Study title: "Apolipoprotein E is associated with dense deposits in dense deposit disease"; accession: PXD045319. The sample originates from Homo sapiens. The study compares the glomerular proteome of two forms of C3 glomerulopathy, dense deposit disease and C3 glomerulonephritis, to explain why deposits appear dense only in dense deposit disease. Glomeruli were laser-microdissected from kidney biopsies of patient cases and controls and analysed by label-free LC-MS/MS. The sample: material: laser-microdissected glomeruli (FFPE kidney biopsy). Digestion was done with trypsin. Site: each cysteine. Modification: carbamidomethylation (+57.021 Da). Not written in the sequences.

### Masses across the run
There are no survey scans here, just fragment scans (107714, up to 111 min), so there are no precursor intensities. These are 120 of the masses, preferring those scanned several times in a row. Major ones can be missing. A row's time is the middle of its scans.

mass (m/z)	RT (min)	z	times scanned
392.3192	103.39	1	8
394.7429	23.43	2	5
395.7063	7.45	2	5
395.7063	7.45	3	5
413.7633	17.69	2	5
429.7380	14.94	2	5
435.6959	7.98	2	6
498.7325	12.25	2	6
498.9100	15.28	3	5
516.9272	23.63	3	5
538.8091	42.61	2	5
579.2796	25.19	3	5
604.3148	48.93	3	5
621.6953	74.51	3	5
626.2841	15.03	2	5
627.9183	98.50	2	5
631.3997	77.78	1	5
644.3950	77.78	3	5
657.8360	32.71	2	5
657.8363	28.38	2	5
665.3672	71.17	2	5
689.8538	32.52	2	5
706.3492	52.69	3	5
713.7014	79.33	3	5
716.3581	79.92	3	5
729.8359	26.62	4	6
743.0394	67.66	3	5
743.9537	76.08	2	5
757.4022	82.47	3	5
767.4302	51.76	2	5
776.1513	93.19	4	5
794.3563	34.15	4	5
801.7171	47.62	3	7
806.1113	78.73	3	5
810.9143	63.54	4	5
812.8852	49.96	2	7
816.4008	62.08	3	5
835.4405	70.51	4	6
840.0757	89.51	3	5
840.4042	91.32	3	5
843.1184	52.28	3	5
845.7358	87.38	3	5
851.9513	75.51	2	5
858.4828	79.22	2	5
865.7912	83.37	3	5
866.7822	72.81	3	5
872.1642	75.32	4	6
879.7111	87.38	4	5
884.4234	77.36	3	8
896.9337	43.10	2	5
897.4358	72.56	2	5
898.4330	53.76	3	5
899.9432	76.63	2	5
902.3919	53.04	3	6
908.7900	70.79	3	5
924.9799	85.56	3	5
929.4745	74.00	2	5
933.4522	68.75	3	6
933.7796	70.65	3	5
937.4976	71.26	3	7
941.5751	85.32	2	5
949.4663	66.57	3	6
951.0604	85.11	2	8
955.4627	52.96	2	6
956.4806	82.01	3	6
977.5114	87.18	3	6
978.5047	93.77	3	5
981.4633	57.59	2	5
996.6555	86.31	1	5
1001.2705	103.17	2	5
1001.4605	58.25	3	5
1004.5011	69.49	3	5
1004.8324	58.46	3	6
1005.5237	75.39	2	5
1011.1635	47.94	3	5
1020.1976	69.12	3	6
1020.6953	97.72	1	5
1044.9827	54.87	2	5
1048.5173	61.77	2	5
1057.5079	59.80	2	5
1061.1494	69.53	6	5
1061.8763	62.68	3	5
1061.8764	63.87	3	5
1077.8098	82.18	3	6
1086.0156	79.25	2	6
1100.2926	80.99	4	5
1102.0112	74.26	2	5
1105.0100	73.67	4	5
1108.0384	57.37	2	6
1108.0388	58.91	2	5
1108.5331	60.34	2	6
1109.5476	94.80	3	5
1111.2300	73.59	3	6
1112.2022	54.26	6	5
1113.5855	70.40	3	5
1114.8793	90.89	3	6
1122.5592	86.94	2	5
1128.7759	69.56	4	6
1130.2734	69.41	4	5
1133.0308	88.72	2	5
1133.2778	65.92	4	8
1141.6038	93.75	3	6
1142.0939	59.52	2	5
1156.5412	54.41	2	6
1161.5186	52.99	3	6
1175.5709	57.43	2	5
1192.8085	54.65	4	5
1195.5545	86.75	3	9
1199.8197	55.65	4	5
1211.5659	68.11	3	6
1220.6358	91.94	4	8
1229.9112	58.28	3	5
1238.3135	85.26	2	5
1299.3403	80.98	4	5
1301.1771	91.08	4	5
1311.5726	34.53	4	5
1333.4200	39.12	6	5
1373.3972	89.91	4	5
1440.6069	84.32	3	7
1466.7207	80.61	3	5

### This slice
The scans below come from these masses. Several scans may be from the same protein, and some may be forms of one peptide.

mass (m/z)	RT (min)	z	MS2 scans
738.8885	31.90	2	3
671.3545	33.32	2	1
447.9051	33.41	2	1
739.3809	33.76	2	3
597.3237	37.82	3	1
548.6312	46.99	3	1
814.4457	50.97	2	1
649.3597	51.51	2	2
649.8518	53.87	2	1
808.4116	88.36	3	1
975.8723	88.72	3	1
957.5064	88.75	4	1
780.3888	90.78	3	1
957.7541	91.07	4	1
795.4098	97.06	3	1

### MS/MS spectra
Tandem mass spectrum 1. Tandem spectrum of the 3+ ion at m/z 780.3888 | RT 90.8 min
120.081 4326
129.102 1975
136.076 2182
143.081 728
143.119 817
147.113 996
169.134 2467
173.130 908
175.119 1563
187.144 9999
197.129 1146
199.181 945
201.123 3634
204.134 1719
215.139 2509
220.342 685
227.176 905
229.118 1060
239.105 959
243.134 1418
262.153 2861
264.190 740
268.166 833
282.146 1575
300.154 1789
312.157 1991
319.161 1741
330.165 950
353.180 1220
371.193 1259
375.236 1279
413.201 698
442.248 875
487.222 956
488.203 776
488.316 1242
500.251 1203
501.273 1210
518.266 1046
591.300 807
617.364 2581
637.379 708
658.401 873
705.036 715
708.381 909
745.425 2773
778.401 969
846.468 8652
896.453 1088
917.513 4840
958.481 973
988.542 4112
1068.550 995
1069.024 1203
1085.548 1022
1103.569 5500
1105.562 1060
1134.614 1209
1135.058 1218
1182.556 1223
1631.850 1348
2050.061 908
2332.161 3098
Candidates:
- EVAAFAQFGSDLDAATQQ(deam)LLSR	0.98
Labelled peaks: 120.081 -> immonium F, 143.081 -> internal-AA, 175.119 -> y1, 199.181 -> internal-LL-CO, 201.123 -> a2, 215.139 -> internal-Q(deam)L-CO, 227.176 -> internal-LL, 229.118 -> b2, 243.134 -> internal-Q(deam)L, 262.153 -> y2, 282.146 -> b3-H2O, 300.154 -> b3, 353.180 -> b4-H2O, 371.193 -> b4, 375.236 -> y3, 488.316 -> y4, 500.251 -> b5-H2O, 518.266 -> b5, 617.364 -> y5, 745.425 -> y6, 846.468 -> y7, 917.513 -> y8, 988.542 -> y9, 1085.548 -> y10-H2O, 1103.569 -> y10, 1105.562 -> y21++

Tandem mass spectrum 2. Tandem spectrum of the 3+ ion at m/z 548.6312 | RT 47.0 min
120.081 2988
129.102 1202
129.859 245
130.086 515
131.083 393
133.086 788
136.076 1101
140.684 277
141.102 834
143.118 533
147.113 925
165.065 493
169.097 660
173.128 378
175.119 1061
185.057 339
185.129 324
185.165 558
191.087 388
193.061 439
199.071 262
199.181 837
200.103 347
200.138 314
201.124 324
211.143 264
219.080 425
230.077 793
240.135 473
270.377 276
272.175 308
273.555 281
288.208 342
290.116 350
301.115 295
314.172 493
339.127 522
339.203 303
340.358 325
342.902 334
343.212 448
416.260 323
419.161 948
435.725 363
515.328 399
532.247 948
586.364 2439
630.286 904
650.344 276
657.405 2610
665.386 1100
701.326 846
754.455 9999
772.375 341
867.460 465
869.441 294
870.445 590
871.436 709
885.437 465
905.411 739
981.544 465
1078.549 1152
Candidates:
- M(ox)AAEILSGTPAAVQLR	0.99
Labelled peaks: 141.102 -> internal-PA-CO, 169.097 -> internal-PA, 173.128 -> internal-LS-CO, 175.119 -> y1, 191.087 -> a2, 201.124 -> internal-LS, 219.080 -> b2, 240.135 -> internal-PAA, 290.116 -> b3, 314.172 -> internal-AEI, 339.203 -> internal-PAAV, 416.260 -> y3, 419.161 -> b4, 515.328 -> y4, 532.247 -> b5, 586.364 -> y5, 657.405 -> y6, 754.455 -> y7, 981.544 -> y10-H2O

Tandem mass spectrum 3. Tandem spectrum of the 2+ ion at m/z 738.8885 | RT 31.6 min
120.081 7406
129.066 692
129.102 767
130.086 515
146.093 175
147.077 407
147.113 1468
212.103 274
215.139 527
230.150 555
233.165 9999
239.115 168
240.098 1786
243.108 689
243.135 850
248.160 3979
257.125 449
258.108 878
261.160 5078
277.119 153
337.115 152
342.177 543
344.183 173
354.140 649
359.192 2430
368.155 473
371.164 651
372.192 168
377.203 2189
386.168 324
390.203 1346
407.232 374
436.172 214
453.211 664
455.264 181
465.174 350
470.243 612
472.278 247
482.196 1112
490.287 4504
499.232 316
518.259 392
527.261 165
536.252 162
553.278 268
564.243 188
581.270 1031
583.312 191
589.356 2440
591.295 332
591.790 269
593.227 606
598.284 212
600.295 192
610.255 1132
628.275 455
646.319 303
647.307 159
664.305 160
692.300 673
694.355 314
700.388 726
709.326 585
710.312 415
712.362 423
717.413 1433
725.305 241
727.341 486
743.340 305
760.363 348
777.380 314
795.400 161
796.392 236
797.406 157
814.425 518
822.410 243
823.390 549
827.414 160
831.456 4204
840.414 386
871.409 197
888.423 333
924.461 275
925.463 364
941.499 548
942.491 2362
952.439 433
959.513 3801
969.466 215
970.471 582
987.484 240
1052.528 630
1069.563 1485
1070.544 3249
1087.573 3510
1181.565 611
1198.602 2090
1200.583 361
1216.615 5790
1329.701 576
Candidates:
- FLEQQNQVLETK	0.99
Labelled peaks: 120.081 -> immonium F, 129.102 -> y1-H2O, 130.086 -> y1-NH3, 147.113 -> y1, 215.139 -> internal-LE-CO, 230.150 -> y2-H2O, 233.165 -> a2, 240.098 -> internal-EQ-H2O, 243.108 -> internal-QN, 243.135 -> internal-LE, 248.160 -> y2, 257.125 -> internal-QQ, 258.108 -> internal-EQ, 261.160 -> b2, 342.177 -> internal-NQV, 344.183 -> internal-LET, 359.192 -> y3-H2O, 368.155 -> internal-EQQ-H2O, 372.192 -> b3-H2O, 377.203 -> y3, 386.168 -> internal-EQQ, 390.203 -> b3, 455.264 -> internal-NQVL, 472.278 -> y4-H2O, 490.287 -> y4, 518.259 -> b4, 589.356 -> y5, 600.295 -> y10-NH3++, 646.319 -> b5, 700.388 -> y6-NH3, 717.413 -> y6, 743.340 -> b6-NH3, 760.363 -> b6, 814.425 -> y7-NH3, 831.456 -> y7, 888.423 -> b7, 941.499 -> y8-H2O, 942.491 -> y8-NH3, 959.513 -> y8, 970.471 -> b8-NH3, 987.484 -> b8, 1069.563 -> y9-H2O, 1070.544 -> y9-NH3, 1087.573 -> y9, 1198.602 -> y10-H2O, 1216.615 -> y10, 1329.701 -> y11

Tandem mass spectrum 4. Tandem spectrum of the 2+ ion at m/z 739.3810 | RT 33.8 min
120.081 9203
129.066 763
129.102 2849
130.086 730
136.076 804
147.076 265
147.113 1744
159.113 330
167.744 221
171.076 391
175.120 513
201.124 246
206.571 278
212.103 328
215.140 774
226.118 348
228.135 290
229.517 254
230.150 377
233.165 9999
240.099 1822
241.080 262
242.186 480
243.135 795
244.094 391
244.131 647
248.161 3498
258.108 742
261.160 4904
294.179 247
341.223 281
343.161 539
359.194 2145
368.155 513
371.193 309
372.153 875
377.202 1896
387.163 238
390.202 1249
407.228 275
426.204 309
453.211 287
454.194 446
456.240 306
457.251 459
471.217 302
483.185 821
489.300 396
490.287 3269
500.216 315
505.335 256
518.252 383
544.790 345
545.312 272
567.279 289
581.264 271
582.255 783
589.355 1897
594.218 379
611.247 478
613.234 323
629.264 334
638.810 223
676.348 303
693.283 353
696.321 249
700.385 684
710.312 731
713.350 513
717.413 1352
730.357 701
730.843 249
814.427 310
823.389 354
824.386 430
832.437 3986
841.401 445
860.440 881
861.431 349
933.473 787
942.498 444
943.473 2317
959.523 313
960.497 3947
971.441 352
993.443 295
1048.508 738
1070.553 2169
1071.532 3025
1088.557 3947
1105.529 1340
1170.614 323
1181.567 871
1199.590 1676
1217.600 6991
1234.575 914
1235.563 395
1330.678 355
Against scan 3, the neutral mass is about 0.98 Da heavier. The peaks in common include that scan's b2, b3, y1, y2, y3, y4, y5 and y6. Shifted by that mass: scan 3's y7 to 832.437, y8 to 960.497, y9 to 1088.557, y10 to 1217.600, y11 to 1330.678.
Candidates:
- FLEQQN(deam)QVLETK	0.98
Labelled peaks: 120.081 -> immonium F, 129.102 -> y1-H2O, 130.086 -> y1-NH3, 147.113 -> y1, 215.140 -> internal-LE-CO, 228.135 -> internal-QV, 230.150 -> y2-H2O, 233.165 -> a2, 240.099 -> internal-EQ-H2O, 243.135 -> internal-LE, 244.094 -> internal-QN(deam), 248.161 -> y2, 258.108 -> internal-EQ, 261.160 -> b2, 343.161 -> internal-N(deam)QV, 359.194 -> y3-H2O, 371.193 -> internal-LEQ, 372.153 -> internal-QQN(deam), 377.202 -> y3, 390.202 -> b3, 471.217 -> internal-QN(deam)QV, 490.287 -> y4, 589.355 -> y5, 700.385 -> y6-NH3, 717.413 -> y6, 814.427 -> y7-H2O, 832.437 -> y7, 943.473 -> y8-NH3, 960.497 -> y8, 971.441 -> b8-NH3, 1070.553 -> y9-H2O, 1071.532 -> y9-NH3, 1088.557 -> y9, 1199.590 -> y10-H2O, 1217.600 -> y10, 1330.678 -> y11

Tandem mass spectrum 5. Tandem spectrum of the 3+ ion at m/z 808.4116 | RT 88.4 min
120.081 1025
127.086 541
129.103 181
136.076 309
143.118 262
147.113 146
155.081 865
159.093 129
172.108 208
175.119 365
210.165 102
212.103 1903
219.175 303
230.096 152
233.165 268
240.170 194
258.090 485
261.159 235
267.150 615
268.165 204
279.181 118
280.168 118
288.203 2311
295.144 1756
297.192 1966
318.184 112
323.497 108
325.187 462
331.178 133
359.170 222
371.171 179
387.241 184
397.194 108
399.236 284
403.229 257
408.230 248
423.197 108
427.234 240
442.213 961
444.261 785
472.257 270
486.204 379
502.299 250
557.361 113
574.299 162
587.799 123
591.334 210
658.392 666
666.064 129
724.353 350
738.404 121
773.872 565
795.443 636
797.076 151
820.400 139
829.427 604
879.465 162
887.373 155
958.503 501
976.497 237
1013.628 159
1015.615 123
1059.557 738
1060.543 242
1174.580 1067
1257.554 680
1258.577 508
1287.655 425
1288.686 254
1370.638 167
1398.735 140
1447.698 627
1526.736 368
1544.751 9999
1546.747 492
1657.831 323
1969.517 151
Candidates:
- GPGLFFFLPCLDTYHK(fo)VDLR	0.90
Labelled peaks: 120.081 -> immonium F, 127.086 -> a2, 136.076 -> immonium Y, 155.081 -> b2, 175.119 -> y1, 212.103 -> b3, 230.096 -> internal-PC-CO, 233.165 -> internal-LF-CO, 258.090 -> internal-PC, 261.159 -> internal-LF, 267.150 -> internal-FF-CO, 268.165 -> internal-PGL, 288.203 -> y2, 295.144 -> internal-FF, 297.192 -> a4, 318.184 -> internal-GLF, 325.187 -> b4, 403.229 -> y3, 408.230 -> internal-LFF, 442.213 -> internal-FFF, 444.261 -> a5, 472.257 -> b5, 486.204 -> internal-PCLD, 502.299 -> y4, 587.799 -> y9++, 658.392 -> y5, 724.353 -> y11++, 795.443 -> y6, 829.427 -> y13++, 879.465 -> b8, 958.503 -> y7, 976.497 -> y15++, 1059.557 -> y8, 1174.580 -> y9, 1287.655 -> y10, 1447.698 -> y11, 1526.736 -> y12-H2O, 1544.751 -> y12, 1657.831 -> y13

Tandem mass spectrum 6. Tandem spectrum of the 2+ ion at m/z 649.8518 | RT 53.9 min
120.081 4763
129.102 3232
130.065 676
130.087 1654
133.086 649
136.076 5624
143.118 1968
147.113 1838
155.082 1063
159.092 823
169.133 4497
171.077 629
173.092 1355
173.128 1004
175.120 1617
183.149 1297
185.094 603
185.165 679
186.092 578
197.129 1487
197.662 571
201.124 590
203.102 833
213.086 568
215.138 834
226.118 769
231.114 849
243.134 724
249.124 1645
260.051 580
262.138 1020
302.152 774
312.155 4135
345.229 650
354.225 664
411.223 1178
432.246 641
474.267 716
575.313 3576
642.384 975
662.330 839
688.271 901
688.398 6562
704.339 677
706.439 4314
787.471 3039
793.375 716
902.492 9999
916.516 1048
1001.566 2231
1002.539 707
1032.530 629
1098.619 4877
Candidates:
- EAPVDVLTQ(deam)IGR	0.98
Labelled peaks: 173.092 -> a2, 175.120 -> y1, 312.155 -> internal-PVD, 345.229 -> y3, 411.223 -> internal-PVDV, 474.267 -> y4, 575.313 -> y5, 688.398 -> y6, 787.471 -> y7, 902.492 -> y8, 1001.566 -> y9, 1098.619 -> y10

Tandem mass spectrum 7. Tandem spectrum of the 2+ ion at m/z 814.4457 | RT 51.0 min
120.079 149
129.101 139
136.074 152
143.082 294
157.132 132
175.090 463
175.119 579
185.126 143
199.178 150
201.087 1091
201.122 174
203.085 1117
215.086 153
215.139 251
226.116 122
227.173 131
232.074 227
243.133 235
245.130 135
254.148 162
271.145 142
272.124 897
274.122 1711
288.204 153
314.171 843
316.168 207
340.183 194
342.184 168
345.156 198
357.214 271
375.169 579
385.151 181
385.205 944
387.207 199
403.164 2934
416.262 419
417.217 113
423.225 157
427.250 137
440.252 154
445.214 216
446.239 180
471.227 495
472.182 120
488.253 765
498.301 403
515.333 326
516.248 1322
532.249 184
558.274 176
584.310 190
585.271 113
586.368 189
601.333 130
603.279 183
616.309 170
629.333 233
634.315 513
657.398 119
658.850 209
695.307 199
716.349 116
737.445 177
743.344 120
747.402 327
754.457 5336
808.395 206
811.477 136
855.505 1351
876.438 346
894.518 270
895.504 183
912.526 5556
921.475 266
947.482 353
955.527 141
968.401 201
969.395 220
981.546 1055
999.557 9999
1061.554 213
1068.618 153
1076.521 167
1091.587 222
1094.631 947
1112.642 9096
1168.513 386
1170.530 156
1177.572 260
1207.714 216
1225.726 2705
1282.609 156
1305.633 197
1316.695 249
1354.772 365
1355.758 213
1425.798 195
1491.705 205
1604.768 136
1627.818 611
Relative to scan 2, this peptide measures about 15.99 Da lighter. Shared peaks include scan 2's y1, y3, y4, y5, y6 and y7. Moved by the same mass: scan 2's b2 to 203.085, b3 to 274.122, b4 to 403.164, b5 to 516.248.
Candidates:
- MAAEILSGTPAAVQLR	0.99
Labelled peaks: 143.082 -> internal-AA, 175.090 -> a2, 175.119 -> y1, 201.087 -> internal-AE, 201.122 -> internal-LS, 203.085 -> b2, 215.139 -> internal-EI-CO, 243.133 -> internal-EI, 272.124 -> internal-AAE, 274.122 -> b3, 288.204 -> y2, 314.171 -> internal-AEI, 375.169 -> a4, 385.151 -> b4-H2O, 385.205 -> internal-AAEI, 403.164 -> b4, 416.262 -> y3, 488.253 -> a5, 498.301 -> y4-NH3, 515.333 -> y4, 516.248 -> b5, 586.368 -> y5, 629.333 -> b6, 657.398 -> y6, 754.457 -> y7, 855.505 -> y8, 894.518 -> y9-H2O, 895.504 -> y9-NH3, 912.526 -> y9, 981.546 -> y10-H2O, 999.557 -> y10, 1094.631 -> y11-H2O, 1112.642 -> y11, 1207.714 -> y12-H2O, 1225.726 -> y12, 1354.772 -> y13, 1425.798 -> y14

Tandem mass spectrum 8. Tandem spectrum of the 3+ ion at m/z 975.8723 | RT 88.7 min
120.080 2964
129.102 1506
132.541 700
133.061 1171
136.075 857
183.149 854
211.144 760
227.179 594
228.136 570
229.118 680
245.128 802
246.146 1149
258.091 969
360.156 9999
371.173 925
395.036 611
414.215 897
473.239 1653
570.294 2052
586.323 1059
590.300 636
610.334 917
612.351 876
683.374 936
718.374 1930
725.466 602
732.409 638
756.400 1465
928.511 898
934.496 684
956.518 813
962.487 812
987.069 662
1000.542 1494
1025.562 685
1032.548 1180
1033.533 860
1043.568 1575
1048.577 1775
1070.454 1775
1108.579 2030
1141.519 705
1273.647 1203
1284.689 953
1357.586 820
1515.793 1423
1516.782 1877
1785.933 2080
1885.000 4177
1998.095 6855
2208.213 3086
Candidates:
- YLHTLQSLSTEKPSTVVLPLPFDLLN	0.90
Labelled peaks: 120.080 -> immonium F, 133.061 -> y1, 136.075 -> immonium Y, 183.149 -> internal-LP-CO, 211.144 -> internal-LP, 229.118 -> y2-NH3, 245.128 -> internal-PF, 246.146 -> y2, 360.156 -> internal-PFD, 414.215 -> b3, 473.239 -> internal-LPFD, 570.294 -> internal-PLPFD, 586.323 -> internal-PFDLL, 610.334 -> b5-H2O, 683.374 -> internal-PLPFDL, 718.374 -> y6, 756.400 -> b6, 928.511 -> y8, 934.496 -> b17-NH3++, 956.518 -> b8, 1025.562 -> b9-H2O, 1043.568 -> b9, 1273.647 -> b11, 1785.933 -> b16, 1885.000 -> b17, 1998.095 -> b18, 2208.213 -> b20

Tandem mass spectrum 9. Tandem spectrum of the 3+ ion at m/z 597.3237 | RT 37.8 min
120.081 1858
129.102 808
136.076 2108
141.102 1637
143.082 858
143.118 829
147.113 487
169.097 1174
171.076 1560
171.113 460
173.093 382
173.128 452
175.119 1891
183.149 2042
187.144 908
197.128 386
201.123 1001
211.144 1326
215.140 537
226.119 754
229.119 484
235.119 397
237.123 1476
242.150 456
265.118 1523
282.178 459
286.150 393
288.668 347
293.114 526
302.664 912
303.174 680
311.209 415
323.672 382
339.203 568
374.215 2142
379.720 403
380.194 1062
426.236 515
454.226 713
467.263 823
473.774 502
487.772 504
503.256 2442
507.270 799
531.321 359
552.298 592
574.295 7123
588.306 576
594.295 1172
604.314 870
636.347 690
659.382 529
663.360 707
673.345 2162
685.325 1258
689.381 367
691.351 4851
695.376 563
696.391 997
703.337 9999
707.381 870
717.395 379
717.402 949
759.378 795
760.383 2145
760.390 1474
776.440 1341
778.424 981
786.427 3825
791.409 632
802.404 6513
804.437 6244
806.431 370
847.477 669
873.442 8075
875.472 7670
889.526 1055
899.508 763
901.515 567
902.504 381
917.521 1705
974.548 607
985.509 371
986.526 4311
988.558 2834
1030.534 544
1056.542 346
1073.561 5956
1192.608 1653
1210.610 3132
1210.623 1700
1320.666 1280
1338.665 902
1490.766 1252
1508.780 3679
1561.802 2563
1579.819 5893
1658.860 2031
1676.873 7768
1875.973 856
Candidates:
- LPAGLQHSLAVEAEAQR	0.99
Labelled peaks: 141.102 -> internal-PA-CO, 143.118 -> internal-GL-CO, 169.097 -> internal-PA, 171.113 -> internal-GL, 173.128 -> internal-SL-CO, 175.119 -> y1, 183.149 -> a2, 201.123 -> internal-SL, 211.144 -> b2, 226.119 -> internal-PAG, 229.119 -> internal-VE, 242.150 -> internal-LQ, 282.178 -> b3, 286.150 -> y2-NH3, 303.174 -> y2, 311.209 -> a4, 339.203 -> b4, 374.215 -> y3, 467.263 -> internal-PAGLQ, 503.256 -> y4, 574.295 -> y5, 685.325 -> y6-H2O, 703.337 -> y6, 717.402 -> b7, 776.440 -> a8, 786.427 -> b8-H2O, 802.404 -> y7, 804.437 -> b8, 873.442 -> y8, 889.526 -> a9, 899.508 -> b9-H2O, 917.521 -> b9, 986.526 -> y9, 988.558 -> b10, 1056.542 -> y10-NH3, 1073.561 -> y10, 1192.608 -> y11-H2O, 1210.623 -> y11, 1320.666 -> y12-H2O, 1338.665 -> y12, 1490.766 -> y14-H2O, 1508.780 -> y14, 1561.802 -> y15-H2O, 1579.819 -> y15, 1658.860 -> y16-H2O, 1676.873 -> y16

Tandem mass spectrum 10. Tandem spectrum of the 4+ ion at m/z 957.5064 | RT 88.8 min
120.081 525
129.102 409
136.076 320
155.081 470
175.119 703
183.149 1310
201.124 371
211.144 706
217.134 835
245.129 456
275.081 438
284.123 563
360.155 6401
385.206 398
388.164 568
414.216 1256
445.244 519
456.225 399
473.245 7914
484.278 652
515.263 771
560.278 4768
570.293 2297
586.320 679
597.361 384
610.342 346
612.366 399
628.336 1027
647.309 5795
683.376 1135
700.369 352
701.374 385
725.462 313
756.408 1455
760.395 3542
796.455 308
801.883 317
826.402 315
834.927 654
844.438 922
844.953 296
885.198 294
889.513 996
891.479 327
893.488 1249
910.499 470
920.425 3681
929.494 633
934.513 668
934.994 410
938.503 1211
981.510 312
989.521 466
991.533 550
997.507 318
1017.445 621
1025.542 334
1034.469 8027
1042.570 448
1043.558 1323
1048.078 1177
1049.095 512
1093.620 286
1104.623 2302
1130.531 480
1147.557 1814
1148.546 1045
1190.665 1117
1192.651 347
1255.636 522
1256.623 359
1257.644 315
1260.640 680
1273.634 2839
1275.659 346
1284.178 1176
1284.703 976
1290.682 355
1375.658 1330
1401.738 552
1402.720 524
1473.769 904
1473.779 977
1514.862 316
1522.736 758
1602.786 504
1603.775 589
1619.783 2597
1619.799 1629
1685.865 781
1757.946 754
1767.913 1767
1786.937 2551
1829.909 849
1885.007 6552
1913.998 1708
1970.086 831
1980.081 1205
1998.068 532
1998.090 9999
Against scan 8, this peptide measures about 901.40 Da heavier. Recurring here: that scan's b3, b6, b9, b11, b17 and b18. Moved by the same mass: scan 8's y1 to 1034.469 (y9 here), y2 to 1147.557 (y10 here), y6 to 1619.783 (y14 here), y8 to 1829.909 (y16 here).
Candidates:
- YLHTLQSLSTEKPSTVVLPLPFDLLNCLSSPSNR	0.99
Labelled peaks: 120.081 -> immonium F, 136.076 -> immonium Y, 175.119 -> y1, 183.149 -> internal-LP-CO, 201.124 -> internal-SL, 211.144 -> internal-LP, 217.134 -> internal-PF-CO, 245.129 -> internal-PF, 275.081 -> internal-NC, 360.155 -> internal-PFD, 385.206 -> internal-PSTV, 388.164 -> internal-LNC, 414.216 -> b3, 456.225 -> y4-NH3, 473.245 -> y4, 484.278 -> internal-PSTVV, 515.263 -> b4, 560.278 -> y5, 570.293 -> internal-PLPFD, 586.320 -> internal-PFDLL, 597.361 -> internal-PSTVVL, 610.342 -> b5-H2O, 628.336 -> b5, 647.309 -> y6, 683.376 -> internal-PLPFDL, 700.369 -> internal-PFDLLN, 701.374 -> b12++, 756.408 -> b6, 760.395 -> y7, 801.883 -> y14-NH3++, 826.402 -> b7-NH3, 834.927 -> b15-H2O++, 893.488 -> b16++, 920.425 -> y8, 938.503 -> b8-H2O, 1017.445 -> y9-NH3, 1025.542 -> b9-H2O, 1034.469 -> y9, 1043.558 -> b9, 1048.078 -> b19++, 1104.623 -> b20++, 1130.531 -> y10-NH3, 1147.557 -> y10, 1255.636 -> b11-H2O, 1256.623 -> b11-NH3, 1260.640 -> y11, 1273.634 -> b11, 1275.659 -> b23-NH3++, 1284.178 -> b23++, 1375.658 -> y12, 1401.738 -> b12, 1522.736 -> y13, 1602.786 -> y14-NH3, 1619.783 -> y14, 1767.913 -> b16-H2O, 1829.909 -> y16, 1885.007 -> b17, 1913.998 -> precursor++, 1970.086 -> a18, 1980.081 -> b18-H2O, 1998.090 -> b18

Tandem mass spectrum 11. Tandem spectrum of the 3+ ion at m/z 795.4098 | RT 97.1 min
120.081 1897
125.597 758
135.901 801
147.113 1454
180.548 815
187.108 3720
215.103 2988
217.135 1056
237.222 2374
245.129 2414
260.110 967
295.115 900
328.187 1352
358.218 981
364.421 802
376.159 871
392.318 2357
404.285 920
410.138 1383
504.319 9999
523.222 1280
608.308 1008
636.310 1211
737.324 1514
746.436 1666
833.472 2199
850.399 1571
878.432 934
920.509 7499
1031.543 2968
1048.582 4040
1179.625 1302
Candidates:
- DVLFM(ox)DLIELMQSSELPFIK	0.99
Labelled peaks: 120.081 -> immonium F, 147.113 -> y1, 187.108 -> a2, 215.103 -> b2, 217.135 -> internal-PF-CO, 245.129 -> internal-PF, 328.187 -> b3, 410.138 -> internal-FM(ox)D, 504.319 -> y4, 523.222 -> internal-LFM(ox)D, 737.324 -> b6, 746.436 -> y6, 833.472 -> y7, 850.399 -> b7, 920.509 -> y8, 1031.543 -> y9-NH3, 1048.582 -> y9, 1179.625 -> y10

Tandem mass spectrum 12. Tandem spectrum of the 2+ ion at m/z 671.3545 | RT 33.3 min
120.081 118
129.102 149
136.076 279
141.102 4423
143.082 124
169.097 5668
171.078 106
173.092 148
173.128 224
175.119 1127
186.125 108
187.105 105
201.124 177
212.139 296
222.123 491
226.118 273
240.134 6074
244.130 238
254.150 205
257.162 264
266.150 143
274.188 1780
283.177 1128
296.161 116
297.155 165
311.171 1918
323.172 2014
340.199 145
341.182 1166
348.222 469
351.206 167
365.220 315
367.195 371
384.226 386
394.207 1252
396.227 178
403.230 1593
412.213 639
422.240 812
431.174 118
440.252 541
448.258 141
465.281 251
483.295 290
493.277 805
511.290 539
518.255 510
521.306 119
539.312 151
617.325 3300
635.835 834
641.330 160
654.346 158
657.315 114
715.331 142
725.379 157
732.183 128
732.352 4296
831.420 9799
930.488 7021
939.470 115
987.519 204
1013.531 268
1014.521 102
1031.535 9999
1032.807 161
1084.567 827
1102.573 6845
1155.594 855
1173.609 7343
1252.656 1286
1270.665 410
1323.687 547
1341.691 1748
Candidates:
- APAATVVDVDEVR	0.99
Labelled peaks: 141.102 -> a2, 143.082 -> internal-AA, 169.097 -> b2, 173.092 -> internal-AT, 173.128 -> internal-TV-CO, 175.119 -> y1, 201.124 -> internal-TV, 212.139 -> a3, 222.123 -> b3-H2O, 226.118 -> internal-AAT-H2O, 240.134 -> b3, 244.130 -> internal-AAT, 257.162 -> y2-NH3, 274.188 -> y2, 283.177 -> a4, 311.171 -> b4, 341.182 -> internal-PAAT, 394.207 -> b5-H2O, 403.230 -> y3, 440.252 -> internal-PAATV, 483.295 -> a6, 493.277 -> b6-H2O, 511.290 -> b6, 518.255 -> y4, 617.325 -> y5, 635.835 -> y12++, 715.331 -> y6-NH3, 725.379 -> b8, 732.352 -> y6, 831.420 -> y7, 930.488 -> y8, 939.470 -> b10, 1013.531 -> y9-H2O, 1031.535 -> y9, 1084.567 -> y10-H2O, 1102.573 -> y10, 1155.594 -> y11-H2O, 1173.609 -> y11, 1252.656 -> y12-H2O, 1270.665 -> y12, 1341.691 -> precursor

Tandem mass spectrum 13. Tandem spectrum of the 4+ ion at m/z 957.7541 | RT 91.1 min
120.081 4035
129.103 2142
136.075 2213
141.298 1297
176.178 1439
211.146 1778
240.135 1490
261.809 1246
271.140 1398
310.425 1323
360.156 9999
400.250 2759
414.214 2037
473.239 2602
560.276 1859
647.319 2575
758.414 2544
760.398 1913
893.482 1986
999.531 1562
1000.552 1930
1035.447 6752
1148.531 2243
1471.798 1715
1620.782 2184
Relative to scan 10, this peptide measures about 0.99 Da heavier. Recurring here: scan 10's b3, b16++, y4, y5, y6 and y7. Shifted by that mass: scan 10's y9 to 1035.447, y10 to 1148.531, y14 to 1620.782.
Candidates:
- YLHTLQSLSTEKPSTVVLPLPFDLLN(deam)CLSSPSNR	0.90
Labelled peaks: 120.081 -> immonium F, 136.075 -> immonium Y, 211.146 -> internal-LP, 360.156 -> internal-PFD, 414.214 -> b3, 473.239 -> y4, 560.276 -> y5, 647.319 -> y6, 760.398 -> y7, 893.482 -> b16++, 999.531 -> b18++, 1035.447 -> y9, 1148.531 -> y10, 1620.782 -> y14

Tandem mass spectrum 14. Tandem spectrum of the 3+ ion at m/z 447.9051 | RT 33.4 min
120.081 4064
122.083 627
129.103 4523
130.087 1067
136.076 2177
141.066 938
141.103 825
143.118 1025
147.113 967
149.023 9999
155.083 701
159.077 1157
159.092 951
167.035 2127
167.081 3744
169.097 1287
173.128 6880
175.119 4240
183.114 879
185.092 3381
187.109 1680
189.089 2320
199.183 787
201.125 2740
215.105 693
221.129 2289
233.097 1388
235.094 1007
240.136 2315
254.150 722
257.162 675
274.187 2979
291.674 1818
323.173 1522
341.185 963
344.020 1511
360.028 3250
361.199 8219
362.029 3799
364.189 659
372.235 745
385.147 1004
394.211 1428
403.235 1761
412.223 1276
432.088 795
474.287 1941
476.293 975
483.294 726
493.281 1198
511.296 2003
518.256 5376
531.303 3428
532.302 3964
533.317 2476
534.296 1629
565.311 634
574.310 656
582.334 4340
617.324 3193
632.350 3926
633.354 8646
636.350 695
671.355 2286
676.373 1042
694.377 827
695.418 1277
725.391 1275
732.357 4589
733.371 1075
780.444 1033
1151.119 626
Same neutral mass as scan 12, at another charge and at about the same time. Shared peaks include scan 12's b6, b8, y1, y2, y3, y4, y5 and y6.
Candidates:
- APAATVVDVDEVR	0.98
Labelled peaks: 141.103 -> a2, 169.097 -> b2, 175.119 -> y1, 240.136 -> b3, 257.162 -> y2-NH3, 274.187 -> y2, 341.185 -> internal-PAAT, 394.211 -> b5-H2O, 403.235 -> y3, 412.223 -> b5, 483.294 -> a6, 493.281 -> b6-H2O, 511.296 -> b6, 518.256 -> y4, 617.324 -> y5, 671.355 -> precursor++, 725.391 -> b8, 732.357 -> y6

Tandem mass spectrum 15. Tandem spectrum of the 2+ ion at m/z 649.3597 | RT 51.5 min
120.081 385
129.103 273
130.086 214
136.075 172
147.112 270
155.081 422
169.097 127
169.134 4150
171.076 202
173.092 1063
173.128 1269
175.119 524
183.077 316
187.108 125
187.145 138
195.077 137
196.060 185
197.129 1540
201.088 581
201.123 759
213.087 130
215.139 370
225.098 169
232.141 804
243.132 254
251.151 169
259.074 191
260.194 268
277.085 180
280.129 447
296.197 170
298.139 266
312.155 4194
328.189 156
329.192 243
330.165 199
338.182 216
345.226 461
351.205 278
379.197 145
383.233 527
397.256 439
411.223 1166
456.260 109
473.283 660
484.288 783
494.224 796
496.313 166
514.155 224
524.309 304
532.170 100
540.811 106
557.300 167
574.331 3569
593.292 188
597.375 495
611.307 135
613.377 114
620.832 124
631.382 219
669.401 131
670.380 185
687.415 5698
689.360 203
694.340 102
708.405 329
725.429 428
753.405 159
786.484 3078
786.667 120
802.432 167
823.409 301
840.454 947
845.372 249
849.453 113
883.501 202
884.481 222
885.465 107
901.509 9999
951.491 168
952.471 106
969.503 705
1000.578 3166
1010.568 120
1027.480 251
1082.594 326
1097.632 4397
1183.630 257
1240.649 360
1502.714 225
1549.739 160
Compared with scan 6, this peptide measures about 0.98 Da lighter. Shared peaks include scan 6's y1 and y3. Moved by the same mass: scan 6's y4 to 473.283, y5 to 574.331, y6 to 687.415, y7 to 786.484, y8 to 901.509.
Candidates:
- EAPVDVLTQIGR	0.99
Labelled peaks: 169.097 -> internal-AP, 169.134 -> internal-PV-CO, 173.092 -> a2, 175.119 -> y1, 183.077 -> b2-H2O, 187.145 -> internal-LT-CO, 197.129 -> internal-PV, 201.088 -> b2, 215.139 -> internal-LT, 232.141 -> y2, 280.129 -> b3-H2O, 298.139 -> b3, 312.155 -> internal-PVD, 328.189 -> internal-DVL, 345.226 -> y3, 379.197 -> b4-H2O, 411.223 -> internal-PVDV, 456.260 -> y4-NH3, 473.283 -> y4, 494.224 -> b5-H2O, 524.309 -> internal-PVDVL, 540.811 -> y10-NH3++, 557.300 -> y5-NH3, 574.331 -> y5, 593.292 -> b6-H2O, 611.307 -> b6, 669.401 -> y6-H2O, 687.415 -> y6, 786.484 -> y7, 883.501 -> y8-H2O, 884.481 -> y8-NH3, 901.509 -> y8, 1000.578 -> y9, 1097.632 -> y10

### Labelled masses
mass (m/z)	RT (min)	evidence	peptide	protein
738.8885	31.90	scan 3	FLEQQNQVLETK	KRT71 (or a close relative), a contaminant
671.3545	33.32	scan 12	APAATVVDVDEVR	NPHS2
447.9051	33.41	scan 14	APAATVVDVDEVR	NPHS2
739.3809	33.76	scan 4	FLEQQN(deam)QVLETK	KRT71 (or a close relative), a contaminant
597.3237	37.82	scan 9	LPAGLQHSLAVEAEAQR	NPHS2
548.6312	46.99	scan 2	M(ox)AAEILSGTPAAVQLR	NPHS2
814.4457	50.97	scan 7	MAAEILSGTPAAVQLR	NPHS2
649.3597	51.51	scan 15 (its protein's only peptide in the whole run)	EAPVDVLTQIGR	TMEM109 (rests on one peptide)
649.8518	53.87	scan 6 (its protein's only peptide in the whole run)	EAPVDVLTQ(deam)IGR	TMEM109 (rests on one peptide)
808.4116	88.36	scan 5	GPGLFFFLPCLDTYHK(fo)VDLR	NPHS2
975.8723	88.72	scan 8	YLHTLQSLSTEKPSTVVLPLPFDLLN	NPHS2
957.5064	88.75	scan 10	YLHTLQSLSTEKPSTVVLPLPFDLLNCLSSPSNR	NPHS2
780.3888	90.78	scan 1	EVAAFAQFGSDLDAATQQ(deam)LLSR	ATP5F1A
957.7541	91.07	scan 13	YLHTLQSLSTEKPSTVVLPLPFDLLN(deam)CLSSPSNR	NPHS2
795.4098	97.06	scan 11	DVLFM(ox)DLIELMQSSELPFIK	MYO1E

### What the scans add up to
- Scans 2, 5, 7, 8, 9, 10, 12, 13 and 14: 6 peptides of Podocin (NPHS2, Q9NP85). These scans cover residues 59-71, 149-168, 270-286 and 307-356 of its 383 residues.